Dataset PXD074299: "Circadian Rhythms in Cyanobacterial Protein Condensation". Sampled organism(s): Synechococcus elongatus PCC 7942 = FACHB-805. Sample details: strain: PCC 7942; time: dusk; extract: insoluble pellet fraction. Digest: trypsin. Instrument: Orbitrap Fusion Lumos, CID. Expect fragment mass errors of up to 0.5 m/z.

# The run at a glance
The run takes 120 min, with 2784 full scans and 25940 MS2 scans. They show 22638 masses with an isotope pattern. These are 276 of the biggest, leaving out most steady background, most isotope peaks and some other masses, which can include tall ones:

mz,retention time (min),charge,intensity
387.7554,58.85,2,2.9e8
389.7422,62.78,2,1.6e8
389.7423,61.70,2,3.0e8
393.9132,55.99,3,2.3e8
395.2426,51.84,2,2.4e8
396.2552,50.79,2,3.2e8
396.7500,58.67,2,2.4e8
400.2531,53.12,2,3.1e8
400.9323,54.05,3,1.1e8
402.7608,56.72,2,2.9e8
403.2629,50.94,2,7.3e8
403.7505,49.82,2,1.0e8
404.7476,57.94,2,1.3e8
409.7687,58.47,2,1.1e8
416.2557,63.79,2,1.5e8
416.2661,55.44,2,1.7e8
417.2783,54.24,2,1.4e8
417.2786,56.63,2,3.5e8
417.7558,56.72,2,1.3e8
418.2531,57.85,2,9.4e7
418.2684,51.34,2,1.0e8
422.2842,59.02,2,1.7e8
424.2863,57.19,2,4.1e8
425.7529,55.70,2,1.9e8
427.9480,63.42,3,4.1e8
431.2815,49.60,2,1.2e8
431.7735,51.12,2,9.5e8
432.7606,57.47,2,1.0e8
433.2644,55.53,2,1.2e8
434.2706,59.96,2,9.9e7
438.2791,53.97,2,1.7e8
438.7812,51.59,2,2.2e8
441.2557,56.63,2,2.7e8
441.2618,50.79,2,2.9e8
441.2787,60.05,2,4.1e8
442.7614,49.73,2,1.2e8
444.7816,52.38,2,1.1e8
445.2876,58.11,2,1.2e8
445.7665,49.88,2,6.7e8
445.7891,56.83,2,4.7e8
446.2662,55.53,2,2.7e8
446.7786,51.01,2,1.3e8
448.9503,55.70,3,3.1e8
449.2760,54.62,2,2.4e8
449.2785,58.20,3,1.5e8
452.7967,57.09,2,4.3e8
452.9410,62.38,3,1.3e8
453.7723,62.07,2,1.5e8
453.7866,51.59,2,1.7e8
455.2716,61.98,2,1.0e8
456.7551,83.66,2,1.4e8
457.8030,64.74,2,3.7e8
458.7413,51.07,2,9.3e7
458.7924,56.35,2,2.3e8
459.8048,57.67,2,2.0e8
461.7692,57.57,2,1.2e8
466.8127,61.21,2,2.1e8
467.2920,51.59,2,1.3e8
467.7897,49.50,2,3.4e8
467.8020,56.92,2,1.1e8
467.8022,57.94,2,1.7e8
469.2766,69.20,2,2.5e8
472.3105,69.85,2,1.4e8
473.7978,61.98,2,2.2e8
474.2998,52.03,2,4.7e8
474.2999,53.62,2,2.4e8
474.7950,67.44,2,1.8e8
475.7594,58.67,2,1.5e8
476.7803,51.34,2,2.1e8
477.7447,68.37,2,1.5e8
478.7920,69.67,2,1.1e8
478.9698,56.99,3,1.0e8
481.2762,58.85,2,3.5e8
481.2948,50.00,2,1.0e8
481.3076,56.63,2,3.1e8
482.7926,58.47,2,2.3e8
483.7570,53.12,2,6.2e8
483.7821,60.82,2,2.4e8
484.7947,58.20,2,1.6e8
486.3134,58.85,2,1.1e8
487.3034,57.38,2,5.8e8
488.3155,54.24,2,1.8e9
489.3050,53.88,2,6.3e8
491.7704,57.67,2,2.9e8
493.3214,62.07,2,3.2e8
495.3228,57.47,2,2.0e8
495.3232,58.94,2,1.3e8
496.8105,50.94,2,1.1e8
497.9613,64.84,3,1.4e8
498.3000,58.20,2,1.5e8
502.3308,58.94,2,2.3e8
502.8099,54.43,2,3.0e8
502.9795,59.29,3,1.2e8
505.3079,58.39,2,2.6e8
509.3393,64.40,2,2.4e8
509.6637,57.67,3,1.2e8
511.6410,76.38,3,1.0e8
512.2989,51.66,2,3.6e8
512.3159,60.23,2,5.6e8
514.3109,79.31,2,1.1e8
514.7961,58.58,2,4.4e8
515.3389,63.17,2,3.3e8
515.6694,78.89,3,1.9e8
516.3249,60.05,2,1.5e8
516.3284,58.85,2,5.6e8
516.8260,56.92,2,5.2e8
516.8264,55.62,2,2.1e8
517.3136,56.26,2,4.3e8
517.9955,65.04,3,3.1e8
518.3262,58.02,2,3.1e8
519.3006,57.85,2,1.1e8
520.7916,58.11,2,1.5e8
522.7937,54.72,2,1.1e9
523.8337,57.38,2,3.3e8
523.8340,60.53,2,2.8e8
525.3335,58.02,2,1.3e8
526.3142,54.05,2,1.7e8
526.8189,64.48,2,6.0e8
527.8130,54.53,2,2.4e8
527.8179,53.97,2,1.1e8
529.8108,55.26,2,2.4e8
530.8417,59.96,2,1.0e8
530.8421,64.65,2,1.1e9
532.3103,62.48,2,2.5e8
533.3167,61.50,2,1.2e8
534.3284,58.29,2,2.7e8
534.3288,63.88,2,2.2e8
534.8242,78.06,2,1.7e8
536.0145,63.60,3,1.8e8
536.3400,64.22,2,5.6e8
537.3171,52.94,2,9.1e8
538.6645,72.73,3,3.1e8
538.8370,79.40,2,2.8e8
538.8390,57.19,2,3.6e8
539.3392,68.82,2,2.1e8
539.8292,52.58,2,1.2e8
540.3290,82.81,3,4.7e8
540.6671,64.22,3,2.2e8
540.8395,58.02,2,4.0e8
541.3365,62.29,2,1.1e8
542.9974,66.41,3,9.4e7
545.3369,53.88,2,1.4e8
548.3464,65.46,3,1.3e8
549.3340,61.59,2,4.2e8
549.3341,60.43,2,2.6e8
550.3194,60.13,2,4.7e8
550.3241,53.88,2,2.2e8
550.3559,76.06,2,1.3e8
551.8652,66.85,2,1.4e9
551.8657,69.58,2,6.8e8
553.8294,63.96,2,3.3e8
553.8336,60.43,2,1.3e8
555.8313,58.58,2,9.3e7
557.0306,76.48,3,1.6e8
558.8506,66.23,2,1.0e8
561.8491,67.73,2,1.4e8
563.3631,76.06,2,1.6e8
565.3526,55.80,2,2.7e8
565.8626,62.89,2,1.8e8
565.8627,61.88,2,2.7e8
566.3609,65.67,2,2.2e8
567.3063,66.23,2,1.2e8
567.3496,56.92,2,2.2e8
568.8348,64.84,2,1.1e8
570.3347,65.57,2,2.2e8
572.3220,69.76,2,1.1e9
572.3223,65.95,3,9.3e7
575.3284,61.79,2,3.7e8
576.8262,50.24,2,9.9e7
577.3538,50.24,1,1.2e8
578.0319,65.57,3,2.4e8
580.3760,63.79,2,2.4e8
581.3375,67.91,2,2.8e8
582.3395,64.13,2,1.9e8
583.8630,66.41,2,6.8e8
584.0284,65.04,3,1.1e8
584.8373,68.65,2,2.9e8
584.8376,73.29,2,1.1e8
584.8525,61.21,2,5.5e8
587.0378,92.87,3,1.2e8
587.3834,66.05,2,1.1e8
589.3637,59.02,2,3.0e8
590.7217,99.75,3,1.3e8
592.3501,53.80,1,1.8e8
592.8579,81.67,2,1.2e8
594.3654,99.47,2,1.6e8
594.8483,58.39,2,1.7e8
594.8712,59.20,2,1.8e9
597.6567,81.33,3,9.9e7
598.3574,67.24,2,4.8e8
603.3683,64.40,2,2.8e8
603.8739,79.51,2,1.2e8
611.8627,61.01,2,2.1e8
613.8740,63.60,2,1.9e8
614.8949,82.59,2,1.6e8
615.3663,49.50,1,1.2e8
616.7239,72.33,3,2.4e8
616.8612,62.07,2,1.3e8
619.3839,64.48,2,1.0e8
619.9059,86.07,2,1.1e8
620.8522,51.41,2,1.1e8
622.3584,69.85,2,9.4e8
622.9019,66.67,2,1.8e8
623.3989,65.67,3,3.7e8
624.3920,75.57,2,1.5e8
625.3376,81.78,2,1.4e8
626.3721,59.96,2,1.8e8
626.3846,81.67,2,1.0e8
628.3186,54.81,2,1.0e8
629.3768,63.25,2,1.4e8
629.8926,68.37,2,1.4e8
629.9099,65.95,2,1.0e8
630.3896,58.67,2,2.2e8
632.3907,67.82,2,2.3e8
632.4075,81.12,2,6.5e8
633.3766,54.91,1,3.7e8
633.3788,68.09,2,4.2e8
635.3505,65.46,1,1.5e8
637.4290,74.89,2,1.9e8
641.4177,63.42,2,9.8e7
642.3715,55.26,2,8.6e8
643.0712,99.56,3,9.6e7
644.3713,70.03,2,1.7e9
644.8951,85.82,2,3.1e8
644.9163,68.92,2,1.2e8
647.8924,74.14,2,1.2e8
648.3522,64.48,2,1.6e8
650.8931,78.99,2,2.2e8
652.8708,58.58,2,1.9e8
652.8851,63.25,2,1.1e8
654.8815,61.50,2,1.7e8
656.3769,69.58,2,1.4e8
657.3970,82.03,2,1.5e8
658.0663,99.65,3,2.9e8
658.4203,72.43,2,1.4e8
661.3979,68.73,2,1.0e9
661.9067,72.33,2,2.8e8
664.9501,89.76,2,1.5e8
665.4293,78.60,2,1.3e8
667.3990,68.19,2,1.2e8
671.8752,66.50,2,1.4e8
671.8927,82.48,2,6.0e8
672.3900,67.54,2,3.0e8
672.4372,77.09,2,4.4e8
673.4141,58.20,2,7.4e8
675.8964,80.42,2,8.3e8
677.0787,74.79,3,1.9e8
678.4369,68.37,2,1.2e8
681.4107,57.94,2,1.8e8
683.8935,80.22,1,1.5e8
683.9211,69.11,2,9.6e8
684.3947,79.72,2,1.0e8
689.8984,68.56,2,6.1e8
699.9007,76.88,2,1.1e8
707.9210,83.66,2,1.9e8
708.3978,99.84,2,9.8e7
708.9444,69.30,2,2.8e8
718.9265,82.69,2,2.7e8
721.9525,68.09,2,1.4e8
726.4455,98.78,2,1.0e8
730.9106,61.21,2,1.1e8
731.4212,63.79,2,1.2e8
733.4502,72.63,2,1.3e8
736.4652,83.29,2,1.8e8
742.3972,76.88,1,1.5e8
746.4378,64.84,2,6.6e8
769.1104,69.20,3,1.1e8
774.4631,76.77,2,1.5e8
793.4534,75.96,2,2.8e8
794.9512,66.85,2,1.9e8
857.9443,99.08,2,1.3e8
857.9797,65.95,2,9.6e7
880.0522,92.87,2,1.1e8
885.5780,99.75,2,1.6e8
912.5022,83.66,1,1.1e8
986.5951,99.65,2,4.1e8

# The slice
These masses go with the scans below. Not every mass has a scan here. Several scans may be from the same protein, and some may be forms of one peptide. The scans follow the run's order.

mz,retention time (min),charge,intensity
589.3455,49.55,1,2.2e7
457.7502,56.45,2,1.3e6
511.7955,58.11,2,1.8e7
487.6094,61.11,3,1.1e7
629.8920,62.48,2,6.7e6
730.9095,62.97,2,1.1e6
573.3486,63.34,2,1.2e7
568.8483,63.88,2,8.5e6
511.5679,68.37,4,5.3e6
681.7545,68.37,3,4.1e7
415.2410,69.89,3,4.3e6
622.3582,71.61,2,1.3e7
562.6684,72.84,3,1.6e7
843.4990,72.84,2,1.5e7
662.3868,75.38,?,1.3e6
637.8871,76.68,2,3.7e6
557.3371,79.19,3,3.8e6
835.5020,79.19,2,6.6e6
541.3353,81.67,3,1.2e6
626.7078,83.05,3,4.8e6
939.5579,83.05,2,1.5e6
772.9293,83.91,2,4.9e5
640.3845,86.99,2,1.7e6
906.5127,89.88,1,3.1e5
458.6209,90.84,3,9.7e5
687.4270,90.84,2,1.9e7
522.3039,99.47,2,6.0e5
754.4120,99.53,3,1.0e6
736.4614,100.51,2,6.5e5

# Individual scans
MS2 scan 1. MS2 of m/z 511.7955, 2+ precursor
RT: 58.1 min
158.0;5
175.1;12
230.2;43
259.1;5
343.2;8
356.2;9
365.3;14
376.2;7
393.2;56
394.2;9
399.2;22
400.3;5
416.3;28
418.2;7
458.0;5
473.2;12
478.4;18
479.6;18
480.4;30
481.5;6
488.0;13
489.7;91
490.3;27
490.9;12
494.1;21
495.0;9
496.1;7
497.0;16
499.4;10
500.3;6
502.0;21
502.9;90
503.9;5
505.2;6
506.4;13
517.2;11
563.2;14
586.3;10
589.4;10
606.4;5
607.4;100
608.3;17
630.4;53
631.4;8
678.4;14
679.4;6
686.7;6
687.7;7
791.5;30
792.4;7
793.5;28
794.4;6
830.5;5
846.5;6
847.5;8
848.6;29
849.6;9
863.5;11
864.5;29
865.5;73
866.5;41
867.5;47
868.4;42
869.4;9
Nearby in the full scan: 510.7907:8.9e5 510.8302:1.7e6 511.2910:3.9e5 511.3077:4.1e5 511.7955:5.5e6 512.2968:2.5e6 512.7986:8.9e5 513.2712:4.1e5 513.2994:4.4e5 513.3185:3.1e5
What each peak is: 607.4 b3, 502.9 p-H2O²⁺, 393.2 b1, 630.4 y6, 791.5 b5, 848.6 b6, 416.3 y4, 399.2 y4-NH3, 478.4 a2, 608.3 b3+i, 365.3 a1, 506.4 b2, 175.1 y1, 517.2 y5, 589.4 b3-H2O, 394.2 b1+i, 849.6 b6+i, 631.4 y6+i, 792.4 b5+i, 259.1 y5²⁺, 830.5 b6-H2O, 158.0 y1-NH3, 400.3 y4-NH3+i
Top hit: [+229.1629]-YLTPSGR (confidence 98%)
Protein: Carboxyl-terminal-processing protease (Synpcc7942_0712, Q31QC5)

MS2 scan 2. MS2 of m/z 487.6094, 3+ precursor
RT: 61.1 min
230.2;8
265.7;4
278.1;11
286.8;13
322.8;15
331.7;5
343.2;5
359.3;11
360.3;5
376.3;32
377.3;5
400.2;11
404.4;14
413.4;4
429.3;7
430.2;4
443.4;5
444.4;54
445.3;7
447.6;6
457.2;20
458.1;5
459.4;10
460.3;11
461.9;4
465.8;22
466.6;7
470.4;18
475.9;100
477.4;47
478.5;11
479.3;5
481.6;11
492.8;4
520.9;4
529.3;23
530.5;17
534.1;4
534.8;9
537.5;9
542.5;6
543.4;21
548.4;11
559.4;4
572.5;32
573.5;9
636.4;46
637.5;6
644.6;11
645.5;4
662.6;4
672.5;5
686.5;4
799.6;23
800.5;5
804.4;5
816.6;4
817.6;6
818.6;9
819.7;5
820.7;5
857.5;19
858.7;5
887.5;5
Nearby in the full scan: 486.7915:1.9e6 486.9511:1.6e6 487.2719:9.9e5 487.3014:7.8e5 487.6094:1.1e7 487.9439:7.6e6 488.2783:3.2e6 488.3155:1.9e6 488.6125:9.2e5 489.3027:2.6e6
What each peak is: 477.4 y2, 636.4 b4, 376.3 y1, 799.6 b5, 543.4 b8²⁺, 457.2 b6²⁺, 322.8 y4-H2O²⁺, 404.4 y5-H2O²⁺, 548.4 y3, 478.5 y2+i, 460.3 y2-NH3, 359.3 y1-NH3, 400.2 b5²⁺, 459.4 y2-H2O, 637.5 b4+i, 800.5 b5+i, 331.7 y4²⁺, 377.3 y1+i, 492.8 b7²⁺, 413.4 y5²⁺
Top hit: [+229.1629]-GSYVYNATK[+229.1629] (confidence 99%)
Protein: Elongation factor G (fusA, Q31PV4)

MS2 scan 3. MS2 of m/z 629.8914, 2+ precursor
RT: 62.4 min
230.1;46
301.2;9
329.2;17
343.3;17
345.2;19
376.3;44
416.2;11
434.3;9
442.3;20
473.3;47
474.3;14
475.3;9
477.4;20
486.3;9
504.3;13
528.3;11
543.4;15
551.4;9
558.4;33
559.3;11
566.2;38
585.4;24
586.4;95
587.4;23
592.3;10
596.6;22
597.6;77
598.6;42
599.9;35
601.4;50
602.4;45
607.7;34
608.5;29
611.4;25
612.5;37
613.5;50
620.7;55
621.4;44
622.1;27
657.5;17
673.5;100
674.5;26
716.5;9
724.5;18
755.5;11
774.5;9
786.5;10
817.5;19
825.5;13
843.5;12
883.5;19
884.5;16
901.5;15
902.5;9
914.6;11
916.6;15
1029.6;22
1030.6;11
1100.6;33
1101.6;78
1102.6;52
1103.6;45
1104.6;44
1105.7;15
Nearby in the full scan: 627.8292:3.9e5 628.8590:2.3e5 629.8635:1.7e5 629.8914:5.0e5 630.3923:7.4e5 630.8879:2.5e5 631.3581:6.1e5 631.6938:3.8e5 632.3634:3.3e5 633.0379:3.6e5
What each peak is: 673.5 y4, 586.4 b4, 620.7 p-H2O²⁺, 473.3 b3, 376.3 y1, 674.5 y4+i, 587.4 b4+i, 477.4 y2, 345.2 b1, 883.5 b7, 474.3 b3+i, 825.5 y6-H2O, 843.5 y6, 416.2 b2, 914.6 y7, 786.5 y5
Top hit: [+229.1629]-DAGLPVTK[+229.1629] (confidence 99%)
Protein: Putative thiosulfate sulfurtransferase (rhdA, P27477)

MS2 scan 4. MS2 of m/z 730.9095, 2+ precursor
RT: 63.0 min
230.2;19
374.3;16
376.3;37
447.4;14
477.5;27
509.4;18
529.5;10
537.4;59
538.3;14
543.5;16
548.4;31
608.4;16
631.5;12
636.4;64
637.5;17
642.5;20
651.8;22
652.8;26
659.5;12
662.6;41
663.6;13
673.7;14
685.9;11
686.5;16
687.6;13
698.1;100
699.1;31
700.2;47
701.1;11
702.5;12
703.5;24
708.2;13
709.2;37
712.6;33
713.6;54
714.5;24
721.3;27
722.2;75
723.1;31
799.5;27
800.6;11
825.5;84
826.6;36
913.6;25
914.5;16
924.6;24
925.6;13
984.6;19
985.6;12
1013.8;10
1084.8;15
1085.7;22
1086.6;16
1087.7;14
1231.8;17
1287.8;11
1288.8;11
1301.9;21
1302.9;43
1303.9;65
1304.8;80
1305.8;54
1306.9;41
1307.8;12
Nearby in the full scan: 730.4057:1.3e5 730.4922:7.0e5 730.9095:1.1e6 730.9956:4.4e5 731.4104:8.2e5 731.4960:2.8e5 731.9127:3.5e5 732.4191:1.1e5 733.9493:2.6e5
The same neutral mass as scan 2, in a different charge state, but 2 min later. Recurring here: scan 2's b4, b5, y1, y2 and y3.
What each peak is: 825.5 y5, 722.2 p-H2O²⁺, 636.4 b4, 537.4 b3, 662.6 y4, 376.3 y1, 826.6 y5+i, 548.4 y3, 477.5 y2, 799.5 b5, 913.6 b6, 924.6 y6, 1085.7 b8, 984.6 b7, 509.4 a3, 637.5 b4+i, 1086.6 b8+i, 374.3 b2, 914.5 b6+i, 608.4 a4, 1087.7 y7, 538.3 b3+i, 925.6 y6+i, 663.6 y4+i, 985.6 b7+i, 800.6 b5+i
Top hit: [+229.1629]-GSYVYNATK[+229.1629] (confidence 99%)
Protein: Elongation factor G (fusA, Q31PV4)

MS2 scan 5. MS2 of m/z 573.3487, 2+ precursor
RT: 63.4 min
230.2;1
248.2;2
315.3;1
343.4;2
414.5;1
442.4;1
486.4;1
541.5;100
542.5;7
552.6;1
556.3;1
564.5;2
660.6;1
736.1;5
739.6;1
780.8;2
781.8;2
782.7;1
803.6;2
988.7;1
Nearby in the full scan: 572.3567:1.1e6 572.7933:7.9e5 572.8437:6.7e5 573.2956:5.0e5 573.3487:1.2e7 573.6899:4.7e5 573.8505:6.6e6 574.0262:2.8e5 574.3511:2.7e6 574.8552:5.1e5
What each peak is: 343.4 b1, 315.3 a1, 442.4 b2
Top hit: [+229.1629]-IVM[+15.9949]APLTR (confidence 90%)
Protein: NADH:flavin oxidoreductases Old Yellow Enzyme family-like (Synpcc7942_0473, Q31R14)

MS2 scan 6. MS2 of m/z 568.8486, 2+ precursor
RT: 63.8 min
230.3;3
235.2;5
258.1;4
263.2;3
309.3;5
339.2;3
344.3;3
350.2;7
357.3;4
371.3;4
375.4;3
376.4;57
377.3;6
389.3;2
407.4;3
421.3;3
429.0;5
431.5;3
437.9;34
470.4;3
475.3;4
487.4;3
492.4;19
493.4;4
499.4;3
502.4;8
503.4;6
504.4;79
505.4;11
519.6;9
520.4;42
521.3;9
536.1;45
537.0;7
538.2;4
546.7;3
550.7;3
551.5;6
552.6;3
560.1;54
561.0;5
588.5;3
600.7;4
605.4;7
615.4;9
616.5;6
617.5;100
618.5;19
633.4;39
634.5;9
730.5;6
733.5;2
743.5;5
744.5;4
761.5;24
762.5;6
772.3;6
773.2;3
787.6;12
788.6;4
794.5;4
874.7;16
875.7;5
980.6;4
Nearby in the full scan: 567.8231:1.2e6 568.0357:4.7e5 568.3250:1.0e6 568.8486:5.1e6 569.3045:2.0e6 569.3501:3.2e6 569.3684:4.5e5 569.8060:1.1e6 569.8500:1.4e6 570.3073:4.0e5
What each peak is: 617.5 y3, 504.4 y2, 376.4 y1, 560.1 p-H2O²⁺, 520.4 b5, 633.4 b6, 437.9 y6²⁺, 761.5 b7, 492.4 a5, 618.5 y3+i, 874.7 y6, 787.6 y5, 505.4 y2+i, 521.3 b5+i, 519.6 y7²⁺, 634.5 b6+i, 615.4 b6-H2O, 502.4 b5-H2O, 350.2 b3, 605.4 a6, 377.3 y1+i, 762.5 b7+i, 730.5 y4, 875.7 y6+i, 235.2 a2, 743.5 b7-H2O, 788.6 y5+i, 263.2 b2, 487.4 y2-NH3, 407.4 b4, 733.5 a7, 389.3 b4-H2O
Top hit: VYSGILQK[+229.1629] (confidence 99%)
Protein: Elongation factor G (fusA, Q31PV4)

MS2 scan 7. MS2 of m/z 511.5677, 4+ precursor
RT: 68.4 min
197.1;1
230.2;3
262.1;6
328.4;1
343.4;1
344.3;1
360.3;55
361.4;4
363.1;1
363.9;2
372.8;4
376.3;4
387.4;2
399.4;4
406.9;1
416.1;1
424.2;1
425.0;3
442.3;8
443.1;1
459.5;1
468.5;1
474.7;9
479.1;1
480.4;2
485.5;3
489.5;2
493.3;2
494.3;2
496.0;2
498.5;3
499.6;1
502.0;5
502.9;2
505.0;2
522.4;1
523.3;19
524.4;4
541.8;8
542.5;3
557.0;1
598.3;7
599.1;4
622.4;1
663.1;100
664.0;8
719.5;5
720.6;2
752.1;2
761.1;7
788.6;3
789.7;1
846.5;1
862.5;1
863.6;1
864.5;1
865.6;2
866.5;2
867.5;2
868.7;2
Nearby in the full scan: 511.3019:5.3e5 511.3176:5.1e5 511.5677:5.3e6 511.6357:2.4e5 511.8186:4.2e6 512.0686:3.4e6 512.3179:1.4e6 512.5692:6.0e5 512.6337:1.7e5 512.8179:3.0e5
What each peak is: 663.1 b8²⁺, 360.3 y4²⁺, 523.3 y2, 541.8 b6²⁺, 598.3 b7²⁺, 761.1 b10²⁺, 719.5 y4, 524.4 y2+i, 376.3 y1, 485.5 b5²⁺, 425.0 y5²⁺, 720.6 y4+i
Top hit: [+229.1629]-K[+229.1629]ADPVLLEPVM[+15.9949]K[+229.1629] (confidence 99%)
Protein: Elongation factor G (fusA, Q31PV4)

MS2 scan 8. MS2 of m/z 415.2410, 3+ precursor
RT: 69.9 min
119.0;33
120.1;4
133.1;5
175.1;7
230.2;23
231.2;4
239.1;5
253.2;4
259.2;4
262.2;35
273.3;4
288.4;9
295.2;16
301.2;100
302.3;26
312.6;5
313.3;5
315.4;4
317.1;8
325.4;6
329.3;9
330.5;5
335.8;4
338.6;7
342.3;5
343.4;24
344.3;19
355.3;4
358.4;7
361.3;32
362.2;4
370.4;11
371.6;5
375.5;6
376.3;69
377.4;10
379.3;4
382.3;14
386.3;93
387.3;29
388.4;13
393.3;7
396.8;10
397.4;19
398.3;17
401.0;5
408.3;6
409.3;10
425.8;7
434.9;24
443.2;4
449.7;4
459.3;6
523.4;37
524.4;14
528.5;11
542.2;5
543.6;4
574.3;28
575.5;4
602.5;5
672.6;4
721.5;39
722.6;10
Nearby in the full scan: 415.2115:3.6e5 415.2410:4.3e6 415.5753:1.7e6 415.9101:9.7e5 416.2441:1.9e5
What each peak is: 376.3 y1, 721.5 b5, 523.4 y2, 262.2 y2²⁺, 361.3 b5²⁺, 574.3 b4, 434.9 b6²⁺, 524.4 y2+i, 370.4 b2-H2O, 377.4 y1+i, 409.3 p-H2O³⁺, 722.6 b5+i, 393.3 y4²⁺, 459.3 b3, 575.5 b4+i
Top hit: [+229.1629]-TGADFFK[+229.1629] (confidence 99%)
Protein: Elongation factor G (fusA, Q31PV4)

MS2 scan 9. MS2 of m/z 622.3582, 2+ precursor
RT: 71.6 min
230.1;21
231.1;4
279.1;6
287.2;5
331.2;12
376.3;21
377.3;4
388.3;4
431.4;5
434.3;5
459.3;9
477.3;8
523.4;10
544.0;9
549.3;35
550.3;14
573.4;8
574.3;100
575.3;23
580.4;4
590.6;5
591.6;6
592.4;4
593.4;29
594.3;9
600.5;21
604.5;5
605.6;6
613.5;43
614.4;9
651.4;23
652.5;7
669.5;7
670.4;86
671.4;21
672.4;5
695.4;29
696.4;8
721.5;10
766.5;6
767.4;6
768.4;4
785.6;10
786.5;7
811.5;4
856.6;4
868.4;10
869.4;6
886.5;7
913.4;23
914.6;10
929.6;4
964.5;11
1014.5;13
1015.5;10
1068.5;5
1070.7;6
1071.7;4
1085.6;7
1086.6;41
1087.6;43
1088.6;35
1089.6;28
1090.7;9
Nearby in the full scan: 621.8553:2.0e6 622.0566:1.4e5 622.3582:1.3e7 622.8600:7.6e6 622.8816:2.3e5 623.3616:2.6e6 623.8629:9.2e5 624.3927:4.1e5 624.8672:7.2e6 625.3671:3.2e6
Same neutral mass as scan 8, in a different charge state, but 2 min later. The peaks in common include scan 8's b3, b4, b5, y1 and y2.
What each peak is: 574.3 b4, 670.4 y3, 613.5 p-H2O²⁺, 575.3 b4+i, 913.4 y6, 671.4 y3+i, 376.3 y1, 331.2 b1, 523.4 y2, 785.6 y4, 914.6 y6+i, 868.4 b6, 721.5 b5, 459.3 b3, 767.4 y4-H2O, 869.4 b6+i, 431.4 a3, 856.6 y5, 377.3 y1+i, 388.3 b2
Top hit: [+229.1629]-TGADFFK[+229.1629] (confidence 99%)
Protein: Elongation factor G (fusA, Q31PV4)

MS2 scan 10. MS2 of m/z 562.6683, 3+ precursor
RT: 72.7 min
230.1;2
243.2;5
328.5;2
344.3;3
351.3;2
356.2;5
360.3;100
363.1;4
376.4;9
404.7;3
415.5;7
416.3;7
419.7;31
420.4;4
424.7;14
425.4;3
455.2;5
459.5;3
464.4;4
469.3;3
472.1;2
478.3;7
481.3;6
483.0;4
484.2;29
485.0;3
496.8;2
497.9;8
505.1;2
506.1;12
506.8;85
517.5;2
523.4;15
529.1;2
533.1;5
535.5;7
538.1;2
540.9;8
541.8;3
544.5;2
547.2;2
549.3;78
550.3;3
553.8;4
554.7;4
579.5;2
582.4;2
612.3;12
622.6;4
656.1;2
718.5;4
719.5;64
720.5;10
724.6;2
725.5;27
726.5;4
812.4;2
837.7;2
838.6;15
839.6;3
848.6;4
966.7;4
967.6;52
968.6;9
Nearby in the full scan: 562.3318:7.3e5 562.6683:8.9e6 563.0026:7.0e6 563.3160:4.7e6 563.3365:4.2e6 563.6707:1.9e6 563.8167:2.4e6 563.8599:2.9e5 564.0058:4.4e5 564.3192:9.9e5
Relative to scan 7, the neutral mass is about 357.26 Da lighter. The peaks in common include scan 7's y1, y2, y4, y4²⁺ and y5²⁺. Shifted by that mass, divided by the ion's charge: scan 7's b7²⁺ to 419.7 (b6²⁺ here), b8²⁺ to 484.2 (b7²⁺ here), b10²⁺ to 582.4 (b9²⁺ here).
What each peak is: 360.3 y4²⁺, 719.5 y4, 967.6 b7, 419.7 b6²⁺, 484.2 b7²⁺, 725.5 b5, 838.6 b6, 523.4 y2, 424.7 y5²⁺, 612.3 b4, 720.5 y4+i, 376.4 y1, 968.6 b7+i, 848.6 y5, 726.5 b5+i, 622.6 y3, 839.6 b6+i, 582.4 b9²⁺
Top hit: [+229.1629]-ADPVLLEPVM[+15.9949]K[+229.1629] (confidence 99%)
Protein: Elongation factor G (fusA, Q31PV4)

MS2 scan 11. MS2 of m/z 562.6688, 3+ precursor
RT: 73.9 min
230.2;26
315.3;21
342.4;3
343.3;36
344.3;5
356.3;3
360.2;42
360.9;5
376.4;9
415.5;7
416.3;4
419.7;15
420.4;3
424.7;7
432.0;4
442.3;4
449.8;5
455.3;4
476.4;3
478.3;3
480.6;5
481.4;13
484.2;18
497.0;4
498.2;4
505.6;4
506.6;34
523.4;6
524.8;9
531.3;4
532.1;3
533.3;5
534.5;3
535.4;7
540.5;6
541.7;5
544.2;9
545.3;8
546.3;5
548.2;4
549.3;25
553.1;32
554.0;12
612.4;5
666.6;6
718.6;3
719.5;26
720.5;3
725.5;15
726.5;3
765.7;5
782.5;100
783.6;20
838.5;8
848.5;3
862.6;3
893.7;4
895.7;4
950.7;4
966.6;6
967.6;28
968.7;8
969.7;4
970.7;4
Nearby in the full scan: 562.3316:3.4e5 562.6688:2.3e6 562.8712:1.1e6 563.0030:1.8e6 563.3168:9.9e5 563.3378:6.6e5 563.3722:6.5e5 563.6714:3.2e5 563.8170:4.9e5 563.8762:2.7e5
Same precursor as scan 10. Shared peaks include scan 10's b6²⁺, b7, b7²⁺, y1, y2, y4, y4²⁺ and y5.
What each peak is: 360.2 y4²⁺, 967.6 b7, 719.5 y4, 484.2 b7²⁺, 419.7 b6²⁺, 725.5 b5, 481.4 y6²⁺, 376.4 y1, 838.5 b6, 968.7 b7+i, 523.4 y2, 612.4 b4, 848.5 y5, 720.5 y4+i, 726.5 b5+i
Top hit: [+229.1629]-ADPVLLEPVM[+15.9949]K[+229.1629] (confidence 99%)
Protein: Elongation factor G (fusA, Q31PV4)

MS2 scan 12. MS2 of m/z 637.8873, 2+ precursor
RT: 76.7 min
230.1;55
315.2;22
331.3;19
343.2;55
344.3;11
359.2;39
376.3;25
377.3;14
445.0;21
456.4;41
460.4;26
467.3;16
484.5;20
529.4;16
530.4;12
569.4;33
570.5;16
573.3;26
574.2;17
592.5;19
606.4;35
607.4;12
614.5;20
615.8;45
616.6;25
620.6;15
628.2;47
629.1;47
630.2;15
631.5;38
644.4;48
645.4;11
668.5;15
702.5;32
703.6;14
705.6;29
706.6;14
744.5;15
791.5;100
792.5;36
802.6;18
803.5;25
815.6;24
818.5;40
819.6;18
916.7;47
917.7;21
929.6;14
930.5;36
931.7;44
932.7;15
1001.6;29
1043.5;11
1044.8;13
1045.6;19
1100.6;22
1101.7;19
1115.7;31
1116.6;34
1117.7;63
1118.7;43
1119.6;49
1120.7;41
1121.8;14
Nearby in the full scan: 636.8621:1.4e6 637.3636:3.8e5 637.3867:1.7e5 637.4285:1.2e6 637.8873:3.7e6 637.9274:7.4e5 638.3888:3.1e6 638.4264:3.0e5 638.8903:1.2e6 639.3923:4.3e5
What each peak is: 791.5 b5, 644.4 b4, 916.7 y8, 359.2 b1, 631.5 y5, 792.5 b5+i, 702.5 y6, 1001.6 b7, 460.4 b2, 573.3 b3, 815.6 y7, 1100.6 b8, 917.7 y8+i, 484.5 y4, 331.3 a1, 1101.7 b8+i, 467.3 y4-NH3, 703.6 y6+i, 645.4 b4+i
Top hit: [+229.1629]-ETIAFPIVR (confidence 99%)
Protein: Carboxyl-terminal-processing protease (Synpcc7942_0712, Q31QC5)

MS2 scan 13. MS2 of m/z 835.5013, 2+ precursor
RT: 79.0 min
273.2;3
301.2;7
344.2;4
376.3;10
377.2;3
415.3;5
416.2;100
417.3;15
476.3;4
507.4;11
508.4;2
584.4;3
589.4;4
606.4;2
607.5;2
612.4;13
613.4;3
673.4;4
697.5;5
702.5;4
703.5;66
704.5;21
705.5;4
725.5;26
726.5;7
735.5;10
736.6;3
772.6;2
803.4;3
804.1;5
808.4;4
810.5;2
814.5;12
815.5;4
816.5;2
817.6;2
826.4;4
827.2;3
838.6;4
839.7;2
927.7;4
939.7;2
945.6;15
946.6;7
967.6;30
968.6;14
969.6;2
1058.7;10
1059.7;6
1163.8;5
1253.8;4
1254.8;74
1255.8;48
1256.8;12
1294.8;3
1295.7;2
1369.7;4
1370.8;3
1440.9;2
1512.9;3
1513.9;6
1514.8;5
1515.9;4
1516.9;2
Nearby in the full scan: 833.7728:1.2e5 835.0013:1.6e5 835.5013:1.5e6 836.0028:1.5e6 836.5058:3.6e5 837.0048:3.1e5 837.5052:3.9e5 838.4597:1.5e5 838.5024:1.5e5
Against scan 10, this peptide measures about 16.00 Da lighter. Shared peaks include that scan's b4, b5, b6, b7 and y1. Moved by the same mass: that scan's y2 to 507.4, y3 to 606.4, y4 to 703.5.
What each peak is: 416.2 b2, 1254.8 y9, 703.5 y4, 1255.8 y9+i, 967.6 b7, 725.5 b5, 704.5 y4+i, 417.3 b2+i, 945.6 y6, 968.6 b7+i, 612.4 b4, 814.5 y5-H2O, 507.4 y2, 376.3 y1, 1058.7 y7, 726.5 b5+i, 301.2 b1, 946.6 y6+i, 1059.7 y7+i, 697.5 a5, 1163.8 b9, 927.7 y6-H2O, 589.4 y3-NH3, 1369.7 y10, 838.6 b6, 1370.8 y10+i, 1294.8 b10, 377.2 y1+i, 613.4 b4+i, 584.4 a4, 273.2 a1, 606.4 y3, 810.5 a6, 508.4 y2+i, 1295.7 b10+i, 839.7 b6+i
Top hit: [+229.1629]-ADPVLLEPVMK[+229.1629] (confidence 99%)
Protein: Elongation factor G (fusA, Q31PV4)

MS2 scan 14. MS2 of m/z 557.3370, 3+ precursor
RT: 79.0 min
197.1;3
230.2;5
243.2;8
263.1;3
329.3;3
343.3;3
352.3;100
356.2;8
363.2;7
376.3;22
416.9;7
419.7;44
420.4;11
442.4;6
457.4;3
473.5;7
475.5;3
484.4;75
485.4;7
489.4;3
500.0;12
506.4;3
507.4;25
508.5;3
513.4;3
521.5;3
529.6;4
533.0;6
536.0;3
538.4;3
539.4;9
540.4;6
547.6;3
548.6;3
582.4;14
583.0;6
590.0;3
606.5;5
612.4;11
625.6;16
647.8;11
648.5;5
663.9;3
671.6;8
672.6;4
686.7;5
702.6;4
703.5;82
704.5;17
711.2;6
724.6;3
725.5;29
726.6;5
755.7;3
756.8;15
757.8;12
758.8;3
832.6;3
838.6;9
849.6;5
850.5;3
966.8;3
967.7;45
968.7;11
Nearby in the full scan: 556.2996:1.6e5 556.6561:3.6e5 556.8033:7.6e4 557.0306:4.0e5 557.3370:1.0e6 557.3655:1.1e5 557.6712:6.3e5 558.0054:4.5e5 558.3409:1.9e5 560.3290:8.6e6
Same neutral mass as scan 13, in a different charge state and at about the same time. The peaks in common include that scan's b4, b5, b6, b7, y1, y2, y3 and y4.
What each peak is: 352.3 y4²⁺, 703.5 y4, 484.4 b7²⁺, 967.7 b7, 419.7 b6²⁺, 725.5 b5, 507.4 y2, 376.3 y1, 704.5 y4+i, 582.4 b9²⁺, 968.7 b7+i, 612.4 b4, 647.8 b10²⁺, 838.6 b6, 416.9 y5²⁺, 473.5 y6²⁺, 533.0 b8²⁺, 726.6 b5+i, 606.5 y3, 832.6 y5, 513.4 b3, 508.5 y2+i
Top hit: [+229.1629]-ADPVLLEPVMK[+229.1629] (confidence 99%)
Protein: Elongation factor G (fusA, Q31PV4)

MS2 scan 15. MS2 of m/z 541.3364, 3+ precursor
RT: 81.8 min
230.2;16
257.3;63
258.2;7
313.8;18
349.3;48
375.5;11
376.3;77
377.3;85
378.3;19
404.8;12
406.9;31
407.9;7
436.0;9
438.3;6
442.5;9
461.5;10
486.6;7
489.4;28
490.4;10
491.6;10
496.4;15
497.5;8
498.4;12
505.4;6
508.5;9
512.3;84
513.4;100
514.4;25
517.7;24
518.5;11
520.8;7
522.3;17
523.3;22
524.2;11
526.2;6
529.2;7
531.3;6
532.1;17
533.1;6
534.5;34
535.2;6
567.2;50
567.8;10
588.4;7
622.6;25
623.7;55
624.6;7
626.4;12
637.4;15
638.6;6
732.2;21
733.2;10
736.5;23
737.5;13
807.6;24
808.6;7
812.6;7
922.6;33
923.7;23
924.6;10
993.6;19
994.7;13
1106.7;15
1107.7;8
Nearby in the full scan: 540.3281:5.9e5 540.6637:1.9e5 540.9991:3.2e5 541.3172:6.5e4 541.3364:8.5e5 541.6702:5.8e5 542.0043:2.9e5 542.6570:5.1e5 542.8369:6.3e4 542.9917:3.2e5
What each peak is: 376.3 y1, 623.7 b9²⁺ or y9-H2O²⁺, 567.2 b8²⁺, 489.4 y2, 517.7 b7²⁺, 461.5 b6²⁺, 490.4 y2+i, 588.4 y3
Top hit: [+229.1629]-EASLQYLVLK[+229.1629] (confidence 90%)
Protein: Putative thiosulfate sulfurtransferase (rhdA, P27477)

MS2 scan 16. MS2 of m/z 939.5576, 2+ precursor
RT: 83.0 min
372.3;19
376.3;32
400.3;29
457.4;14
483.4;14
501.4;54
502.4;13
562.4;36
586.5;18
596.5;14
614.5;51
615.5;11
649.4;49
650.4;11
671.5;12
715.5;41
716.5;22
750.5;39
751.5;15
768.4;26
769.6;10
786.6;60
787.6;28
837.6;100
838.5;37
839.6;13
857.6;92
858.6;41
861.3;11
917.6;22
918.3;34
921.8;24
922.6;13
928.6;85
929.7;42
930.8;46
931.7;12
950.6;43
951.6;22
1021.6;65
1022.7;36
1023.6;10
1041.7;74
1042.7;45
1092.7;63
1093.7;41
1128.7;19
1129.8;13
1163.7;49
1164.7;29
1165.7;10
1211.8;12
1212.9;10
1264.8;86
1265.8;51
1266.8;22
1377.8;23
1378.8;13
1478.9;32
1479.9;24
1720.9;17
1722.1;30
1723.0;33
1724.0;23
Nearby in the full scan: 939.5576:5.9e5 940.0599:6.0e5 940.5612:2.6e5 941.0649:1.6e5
What each peak is: 837.6 y5, 857.6 b7, 1264.8 y10, 928.6 b8, 1041.7 b9, 1021.6 y7, 1092.7 y8, 786.6 b6, 501.4 b3, 614.5 b4, 1265.8 y10+i, 1163.7 y9, 649.4 y3, 930.8 p-H2O²⁺, 1042.7 b9+i, 950.6 y6, 929.7 b8+i, 858.6 b7+i, 1093.7 y8+i, 715.5 b5, 750.5 y4, 838.5 y5+i, 562.4 y2, 1022.7 y7+i, 376.3 y1, 1478.9 y12, 1164.7 y9+i, 400.3 b2, 787.6 b6+i, 768.4 b6-H2O, 1479.9 y12+i, 1377.8 y11, 716.5 b5+i, 951.6 y6+i, 372.3 a2, 1128.7 b10, 586.5 a4, 751.5 y4+i, 596.5 b4-H2O, 483.4 b3-H2O, 1378.8 y11+i, 502.4 b3+i, 1129.8 b10+i, 1211.8 b11-H2O, 615.5 b4+i, 650.4 y3+i, 1212.9 b11-H2O+i
Top hit: [+229.1629]-GITITAAAISTSWK[+229.1629] (confidence 99%)
Protein: Elongation factor G (fusA, Q31PV4)

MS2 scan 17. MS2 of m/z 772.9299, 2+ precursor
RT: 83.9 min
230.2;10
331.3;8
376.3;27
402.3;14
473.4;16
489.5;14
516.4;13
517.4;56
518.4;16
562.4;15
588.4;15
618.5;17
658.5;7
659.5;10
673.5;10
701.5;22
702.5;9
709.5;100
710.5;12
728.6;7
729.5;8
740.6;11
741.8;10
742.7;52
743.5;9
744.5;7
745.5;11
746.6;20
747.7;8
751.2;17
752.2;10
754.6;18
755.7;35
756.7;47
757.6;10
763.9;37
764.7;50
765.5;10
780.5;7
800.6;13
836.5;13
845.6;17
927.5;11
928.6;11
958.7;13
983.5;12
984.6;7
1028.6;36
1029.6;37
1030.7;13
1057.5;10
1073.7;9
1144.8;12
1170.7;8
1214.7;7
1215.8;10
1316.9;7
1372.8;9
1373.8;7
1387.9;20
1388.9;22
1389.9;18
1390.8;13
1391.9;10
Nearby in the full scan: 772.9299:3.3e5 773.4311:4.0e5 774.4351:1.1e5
What each peak is: 709.5 y3, 517.4 b3, 763.9 p-H2O²⁺, 1028.6 y6, 376.3 y1, 618.5 b4, 518.4 b3+i, 562.4 y2, 402.3 b2, 836.5 b6, 983.5 b7, 710.5 y3+i, 927.5 y5, 331.3 b1, 984.6 b7+i, 1214.7 y8, 780.5 y4
Top hit: [+229.1629]-TADTFAFWK[+229.1629] (confidence 99%)
Protein: Uncharacterized FAD-dependent dehydrogenase (Synpcc7942_1262, Q31NS7)

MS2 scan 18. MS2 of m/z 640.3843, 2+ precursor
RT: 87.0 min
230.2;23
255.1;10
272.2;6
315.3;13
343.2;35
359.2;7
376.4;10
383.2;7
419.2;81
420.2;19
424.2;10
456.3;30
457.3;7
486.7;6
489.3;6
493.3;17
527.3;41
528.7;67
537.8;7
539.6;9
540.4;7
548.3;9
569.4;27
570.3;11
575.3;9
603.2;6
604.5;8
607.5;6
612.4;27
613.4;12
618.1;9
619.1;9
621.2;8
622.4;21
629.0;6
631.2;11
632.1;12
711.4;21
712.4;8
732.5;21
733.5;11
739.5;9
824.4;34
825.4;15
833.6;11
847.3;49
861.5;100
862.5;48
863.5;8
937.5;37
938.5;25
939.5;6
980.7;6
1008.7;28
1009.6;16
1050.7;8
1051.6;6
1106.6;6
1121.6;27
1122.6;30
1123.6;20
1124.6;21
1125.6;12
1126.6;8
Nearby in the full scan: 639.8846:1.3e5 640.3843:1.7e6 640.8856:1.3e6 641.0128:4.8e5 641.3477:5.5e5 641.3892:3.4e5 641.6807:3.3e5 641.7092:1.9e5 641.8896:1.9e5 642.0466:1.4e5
What each peak is: 861.5 b5, 419.2 y3, 862.5 b5+i, 937.5 y7, 343.2 b1, 824.4 y6, 456.3 b2, 1008.7 b6, 569.4 b3, 938.5 y7+i, 711.4 y5, 732.5 b4, 420.2 y3+i, 1009.6 b6+i, 825.4 y6+i, 315.3 a1, 631.2 p-H2O²⁺, 570.3 b3+i, 733.5 b4+i, 255.1 y2-NH3, 548.3 y4, 712.4 y5+i, 457.3 b2+i, 272.2 y2
Top hit: [+229.1629]-LLLYEFPR (confidence 99%)
Protein: UPF0182 protein Synpcc7942_1783 (Synpcc7942_1783, Q31MA6)

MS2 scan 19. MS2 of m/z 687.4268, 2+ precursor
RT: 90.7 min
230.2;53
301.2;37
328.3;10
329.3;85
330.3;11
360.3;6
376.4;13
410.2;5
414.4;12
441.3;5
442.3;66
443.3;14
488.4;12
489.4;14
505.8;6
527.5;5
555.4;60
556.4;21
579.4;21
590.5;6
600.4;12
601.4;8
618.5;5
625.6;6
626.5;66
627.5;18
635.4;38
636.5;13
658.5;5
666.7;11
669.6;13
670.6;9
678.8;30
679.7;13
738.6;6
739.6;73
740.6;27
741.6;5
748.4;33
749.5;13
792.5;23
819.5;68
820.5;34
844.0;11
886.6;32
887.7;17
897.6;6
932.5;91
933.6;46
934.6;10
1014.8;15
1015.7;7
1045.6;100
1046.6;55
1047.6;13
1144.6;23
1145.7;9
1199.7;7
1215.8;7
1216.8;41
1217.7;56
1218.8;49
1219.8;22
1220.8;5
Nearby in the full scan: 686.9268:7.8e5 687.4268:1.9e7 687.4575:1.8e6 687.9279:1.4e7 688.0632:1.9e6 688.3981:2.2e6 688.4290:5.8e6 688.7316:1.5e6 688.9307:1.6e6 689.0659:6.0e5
What each peak is: 1045.6 y9, 932.5 y8, 329.3 b1, 739.6 b5, 819.5 y7, 442.3 b2, 626.5 b4, 555.4 b3, 1046.6 y9+i, 933.6 y8+i, 635.4 y5, 301.2 a1, 820.5 y7+i, 748.4 y6, 886.6 b6, 678.8 p-H2O²⁺, 740.6 b5+i, 556.4 b3+i, 627.5 b4+i, 887.7 b6+i, 1014.8 b7, 443.3 b2+i, 749.5 y6+i, 636.5 y5+i, 488.4 y4, 414.4 a2, 1199.7 b9, 1015.7 b7+i, 360.3 y3, 527.5 a3, 410.2 y7²⁺
Top hit: [+229.1629]-VILALFQQGR (confidence 99%)
Protein: Cold shock protein (Synpcc7942_1911, Q31LX8)

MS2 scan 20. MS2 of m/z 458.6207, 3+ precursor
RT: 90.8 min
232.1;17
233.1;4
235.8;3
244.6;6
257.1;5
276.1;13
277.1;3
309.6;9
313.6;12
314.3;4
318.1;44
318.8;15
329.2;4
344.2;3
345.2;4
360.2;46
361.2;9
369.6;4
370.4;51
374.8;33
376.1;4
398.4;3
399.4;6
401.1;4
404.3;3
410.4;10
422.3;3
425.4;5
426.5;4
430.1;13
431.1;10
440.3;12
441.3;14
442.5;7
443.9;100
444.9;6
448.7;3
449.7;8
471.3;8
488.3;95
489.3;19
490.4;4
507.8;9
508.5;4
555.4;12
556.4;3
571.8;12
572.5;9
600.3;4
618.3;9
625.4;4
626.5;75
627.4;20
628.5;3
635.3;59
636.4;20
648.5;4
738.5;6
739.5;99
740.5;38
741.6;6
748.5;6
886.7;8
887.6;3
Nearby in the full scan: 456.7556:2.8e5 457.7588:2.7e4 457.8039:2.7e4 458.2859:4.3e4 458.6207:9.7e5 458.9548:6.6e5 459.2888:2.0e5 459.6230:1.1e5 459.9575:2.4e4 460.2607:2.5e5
Same neutral mass as scan 19, at another charge and at about the same time. Recurring here: that scan's b3, b4, b5, y3, y4, y5, y6 and y7²⁺.
What each peak is: 443.9 b6²⁺, 739.5 b5, 488.3 y4, 626.5 b4, 635.3 y5, 370.4 b5²⁺, 360.2 y3, 318.1 y5²⁺, 740.5 b5+i, 374.8 y6²⁺, 636.4 y5+i, 627.4 b4+i, 489.3 y4+i, 232.1 y2, 571.8 b8²⁺, 555.4 b3, 410.4 y7²⁺, 361.2 y3+i, 618.3 y5-NH3, 507.8 b7²⁺, 471.3 y4-NH3, 748.5 y6, 329.2 b1, 600.3 b9²⁺, 556.4 b3+i
Top hit: [+229.1629]-VILALFQQGR (confidence 99%)
Protein: Cold shock protein (Synpcc7942_1911, Q31LX8)

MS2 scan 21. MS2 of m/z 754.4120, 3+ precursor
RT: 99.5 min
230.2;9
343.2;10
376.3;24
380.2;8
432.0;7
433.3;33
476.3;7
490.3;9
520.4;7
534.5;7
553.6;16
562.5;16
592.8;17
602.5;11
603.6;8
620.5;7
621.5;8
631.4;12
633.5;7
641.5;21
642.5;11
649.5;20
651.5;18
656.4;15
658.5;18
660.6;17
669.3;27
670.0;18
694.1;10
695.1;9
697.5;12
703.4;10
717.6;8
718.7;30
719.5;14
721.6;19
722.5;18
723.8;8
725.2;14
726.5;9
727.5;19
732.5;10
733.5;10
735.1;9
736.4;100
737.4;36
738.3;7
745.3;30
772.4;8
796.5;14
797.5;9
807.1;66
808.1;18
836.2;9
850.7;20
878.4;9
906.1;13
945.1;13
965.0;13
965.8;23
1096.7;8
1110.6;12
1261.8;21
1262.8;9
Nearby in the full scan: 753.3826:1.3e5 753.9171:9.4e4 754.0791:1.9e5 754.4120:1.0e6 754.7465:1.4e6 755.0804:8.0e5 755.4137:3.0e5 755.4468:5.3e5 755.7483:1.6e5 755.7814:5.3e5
What each peak is: 807.1 b12²⁺, 433.3 y2, 669.3 b10²⁺, 376.3 y1, 850.7 b13²⁺, 649.5 y4, 660.6 b10-H2O²⁺, 562.5 y3 or b8²⁺, 553.6 b8-H2O²⁺, 796.5 y5, 906.1 b14-H2O²⁺, 631.4 y4-H2O, 697.5 a4, 797.5 y5+i, 620.5 b3-H2O
Top hit: [+229.1629]-M[+15.9949]NFSIATLLTQFSEGK[+229.1629] (confidence 90%)
Protein: Cold shock protein (Synpcc7942_1911, Q31LX8)

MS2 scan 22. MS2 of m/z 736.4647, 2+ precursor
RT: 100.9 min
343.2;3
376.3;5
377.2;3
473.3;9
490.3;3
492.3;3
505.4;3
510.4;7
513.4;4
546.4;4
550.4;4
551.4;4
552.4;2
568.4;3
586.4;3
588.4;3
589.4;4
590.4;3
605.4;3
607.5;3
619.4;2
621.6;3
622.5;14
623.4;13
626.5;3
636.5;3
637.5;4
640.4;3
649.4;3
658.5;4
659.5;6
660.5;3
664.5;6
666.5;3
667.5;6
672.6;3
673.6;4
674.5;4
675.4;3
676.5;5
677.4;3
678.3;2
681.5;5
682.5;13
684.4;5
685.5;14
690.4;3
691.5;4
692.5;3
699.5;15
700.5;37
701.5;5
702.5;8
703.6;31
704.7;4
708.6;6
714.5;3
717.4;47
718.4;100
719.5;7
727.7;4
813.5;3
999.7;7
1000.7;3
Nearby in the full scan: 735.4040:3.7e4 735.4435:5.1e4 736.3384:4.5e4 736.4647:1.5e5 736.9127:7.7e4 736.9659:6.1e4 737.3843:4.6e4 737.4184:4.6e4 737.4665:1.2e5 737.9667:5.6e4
What each peak is: 473.3 b3, 999.7 y8, 659.5 y4, 376.3 y1, 546.4 y3, 568.4 b4-H2O, 714.5 b6, 813.5 b7, 660.5 y4+i, 1000.7 y8+i
Top hit: [+229.1629]-AGDLGAVLGLK[+229.1629] (confidence 90%)
Protein: Elongation factor G (fusA, Q31PV4)

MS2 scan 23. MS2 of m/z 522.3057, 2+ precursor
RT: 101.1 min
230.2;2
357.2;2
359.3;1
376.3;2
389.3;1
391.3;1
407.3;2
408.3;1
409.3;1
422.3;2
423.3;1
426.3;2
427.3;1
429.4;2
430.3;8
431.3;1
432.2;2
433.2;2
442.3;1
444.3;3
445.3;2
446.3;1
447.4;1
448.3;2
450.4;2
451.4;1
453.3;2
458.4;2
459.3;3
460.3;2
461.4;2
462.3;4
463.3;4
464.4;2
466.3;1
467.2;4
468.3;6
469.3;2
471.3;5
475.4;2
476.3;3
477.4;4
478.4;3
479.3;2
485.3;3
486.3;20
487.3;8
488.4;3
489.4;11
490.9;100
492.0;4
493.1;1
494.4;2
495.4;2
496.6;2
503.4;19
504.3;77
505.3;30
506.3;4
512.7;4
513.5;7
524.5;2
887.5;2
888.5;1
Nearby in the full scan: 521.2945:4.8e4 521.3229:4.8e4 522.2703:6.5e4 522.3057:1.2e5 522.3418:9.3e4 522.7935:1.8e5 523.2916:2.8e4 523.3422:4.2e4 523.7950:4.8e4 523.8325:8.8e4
What each peak is: none
Top hit: no confident match

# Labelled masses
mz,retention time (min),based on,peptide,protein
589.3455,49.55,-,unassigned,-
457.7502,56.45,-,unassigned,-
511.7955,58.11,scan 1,[+229.1629]-YLTPSGR,Carboxyl-terminal-processing protease (Q31QC5)
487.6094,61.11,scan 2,[+229.1629]-GSYVYNATK[+229.1629],fusA
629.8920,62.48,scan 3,[+229.1629]-DAGLPVTK[+229.1629],rhdA
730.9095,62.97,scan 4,[+229.1629]-GSYVYNATK[+229.1629],fusA
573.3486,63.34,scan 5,[+229.1629]-IVM[+15.9949]APLTR,NADH:flavin oxidoreductases Old Yellow Enzyme family-like (Q31R14)
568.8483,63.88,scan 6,VYSGILQK[+229.1629],fusA
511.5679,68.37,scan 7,[+229.1629]-K[+229.1629]ADPVLLEPVM[+15.9949]K[+229.1629],fusA
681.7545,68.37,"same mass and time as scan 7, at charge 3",[+229.1629]-K[+229.1629]ADPVLLEPVM[+15.9949]K[+229.1629],fusA
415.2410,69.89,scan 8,[+229.1629]-TGADFFK[+229.1629],fusA
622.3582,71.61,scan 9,[+229.1629]-TGADFFK[+229.1629],fusA
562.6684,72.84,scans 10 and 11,[+229.1629]-ADPVLLEPVM[+15.9949]K[+229.1629],fusA
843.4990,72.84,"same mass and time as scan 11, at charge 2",[+229.1629]-ADPVLLEPVM[+15.9949]K[+229.1629],fusA
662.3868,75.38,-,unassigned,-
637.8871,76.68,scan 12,[+229.1629]-ETIAFPIVR,Carboxyl-terminal-processing protease (Q31QC5)
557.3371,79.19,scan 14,[+229.1629]-ADPVLLEPVMK[+229.1629],fusA
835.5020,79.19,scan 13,[+229.1629]-ADPVLLEPVMK[+229.1629],fusA
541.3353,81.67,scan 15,[+229.1629]-EASLQYLVLK[+229.1629],rhdA
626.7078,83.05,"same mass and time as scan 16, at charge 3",[+229.1629]-GITITAAAISTSWK[+229.1629],fusA
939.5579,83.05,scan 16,[+229.1629]-GITITAAAISTSWK[+229.1629],fusA
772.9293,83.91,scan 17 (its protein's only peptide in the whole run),[+229.1629]-TADTFAFWK[+229.1629],Uncharacterized FAD-dependent dehydrogenase (Q31NS7) (rests on one peptide)
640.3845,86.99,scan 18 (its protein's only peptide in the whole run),[+229.1629]-LLLYEFPR,Synpcc7942_1783 (rests on one peptide)
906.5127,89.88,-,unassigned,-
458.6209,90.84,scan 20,[+229.1629]-VILALFQQGR,Cold shock protein (Q31LX8)
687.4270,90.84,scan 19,[+229.1629]-VILALFQQGR,Cold shock protein (Q31LX8)
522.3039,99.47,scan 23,unassigned,-
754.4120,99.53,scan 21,[+229.1629]-M[+15.9949]NFSIATLLTQFSEGK[+229.1629],Cold shock protein (Q31LX8)
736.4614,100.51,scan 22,[+229.1629]-AGDLGAVLGLK[+229.1629],fusA

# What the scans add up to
- Scans 1 and 12: 2 peptides of Carboxyl-terminal-processing protease (Synpcc7942_0712, Q31QC5). These scans cover residues 195-203 and 364-370 of its 425 residues.
- Scans 2, 4, 6, 7, 8, 9, 10, 11, 13, 14, 16 and 22: 7 peptides of Elongation factor G (fusA, Q31PV4). These scans cover residues 60-73, 140-146, 330-346, 371-381 and 595-606 of its 694 residues.
- Scans 3 and 15: 2 peptides of Putative thiosulfate sulfurtransferase (rhdA, P27477). These scans cover residues 159-166 and 279-288 of its 320 residues.
- Scans 19, 20 and 21: 2 peptides of Cold shock protein (Synpcc7942_1911, Q31LX8). These scans cover residues 1-16 and 563-572 of its 745 residues.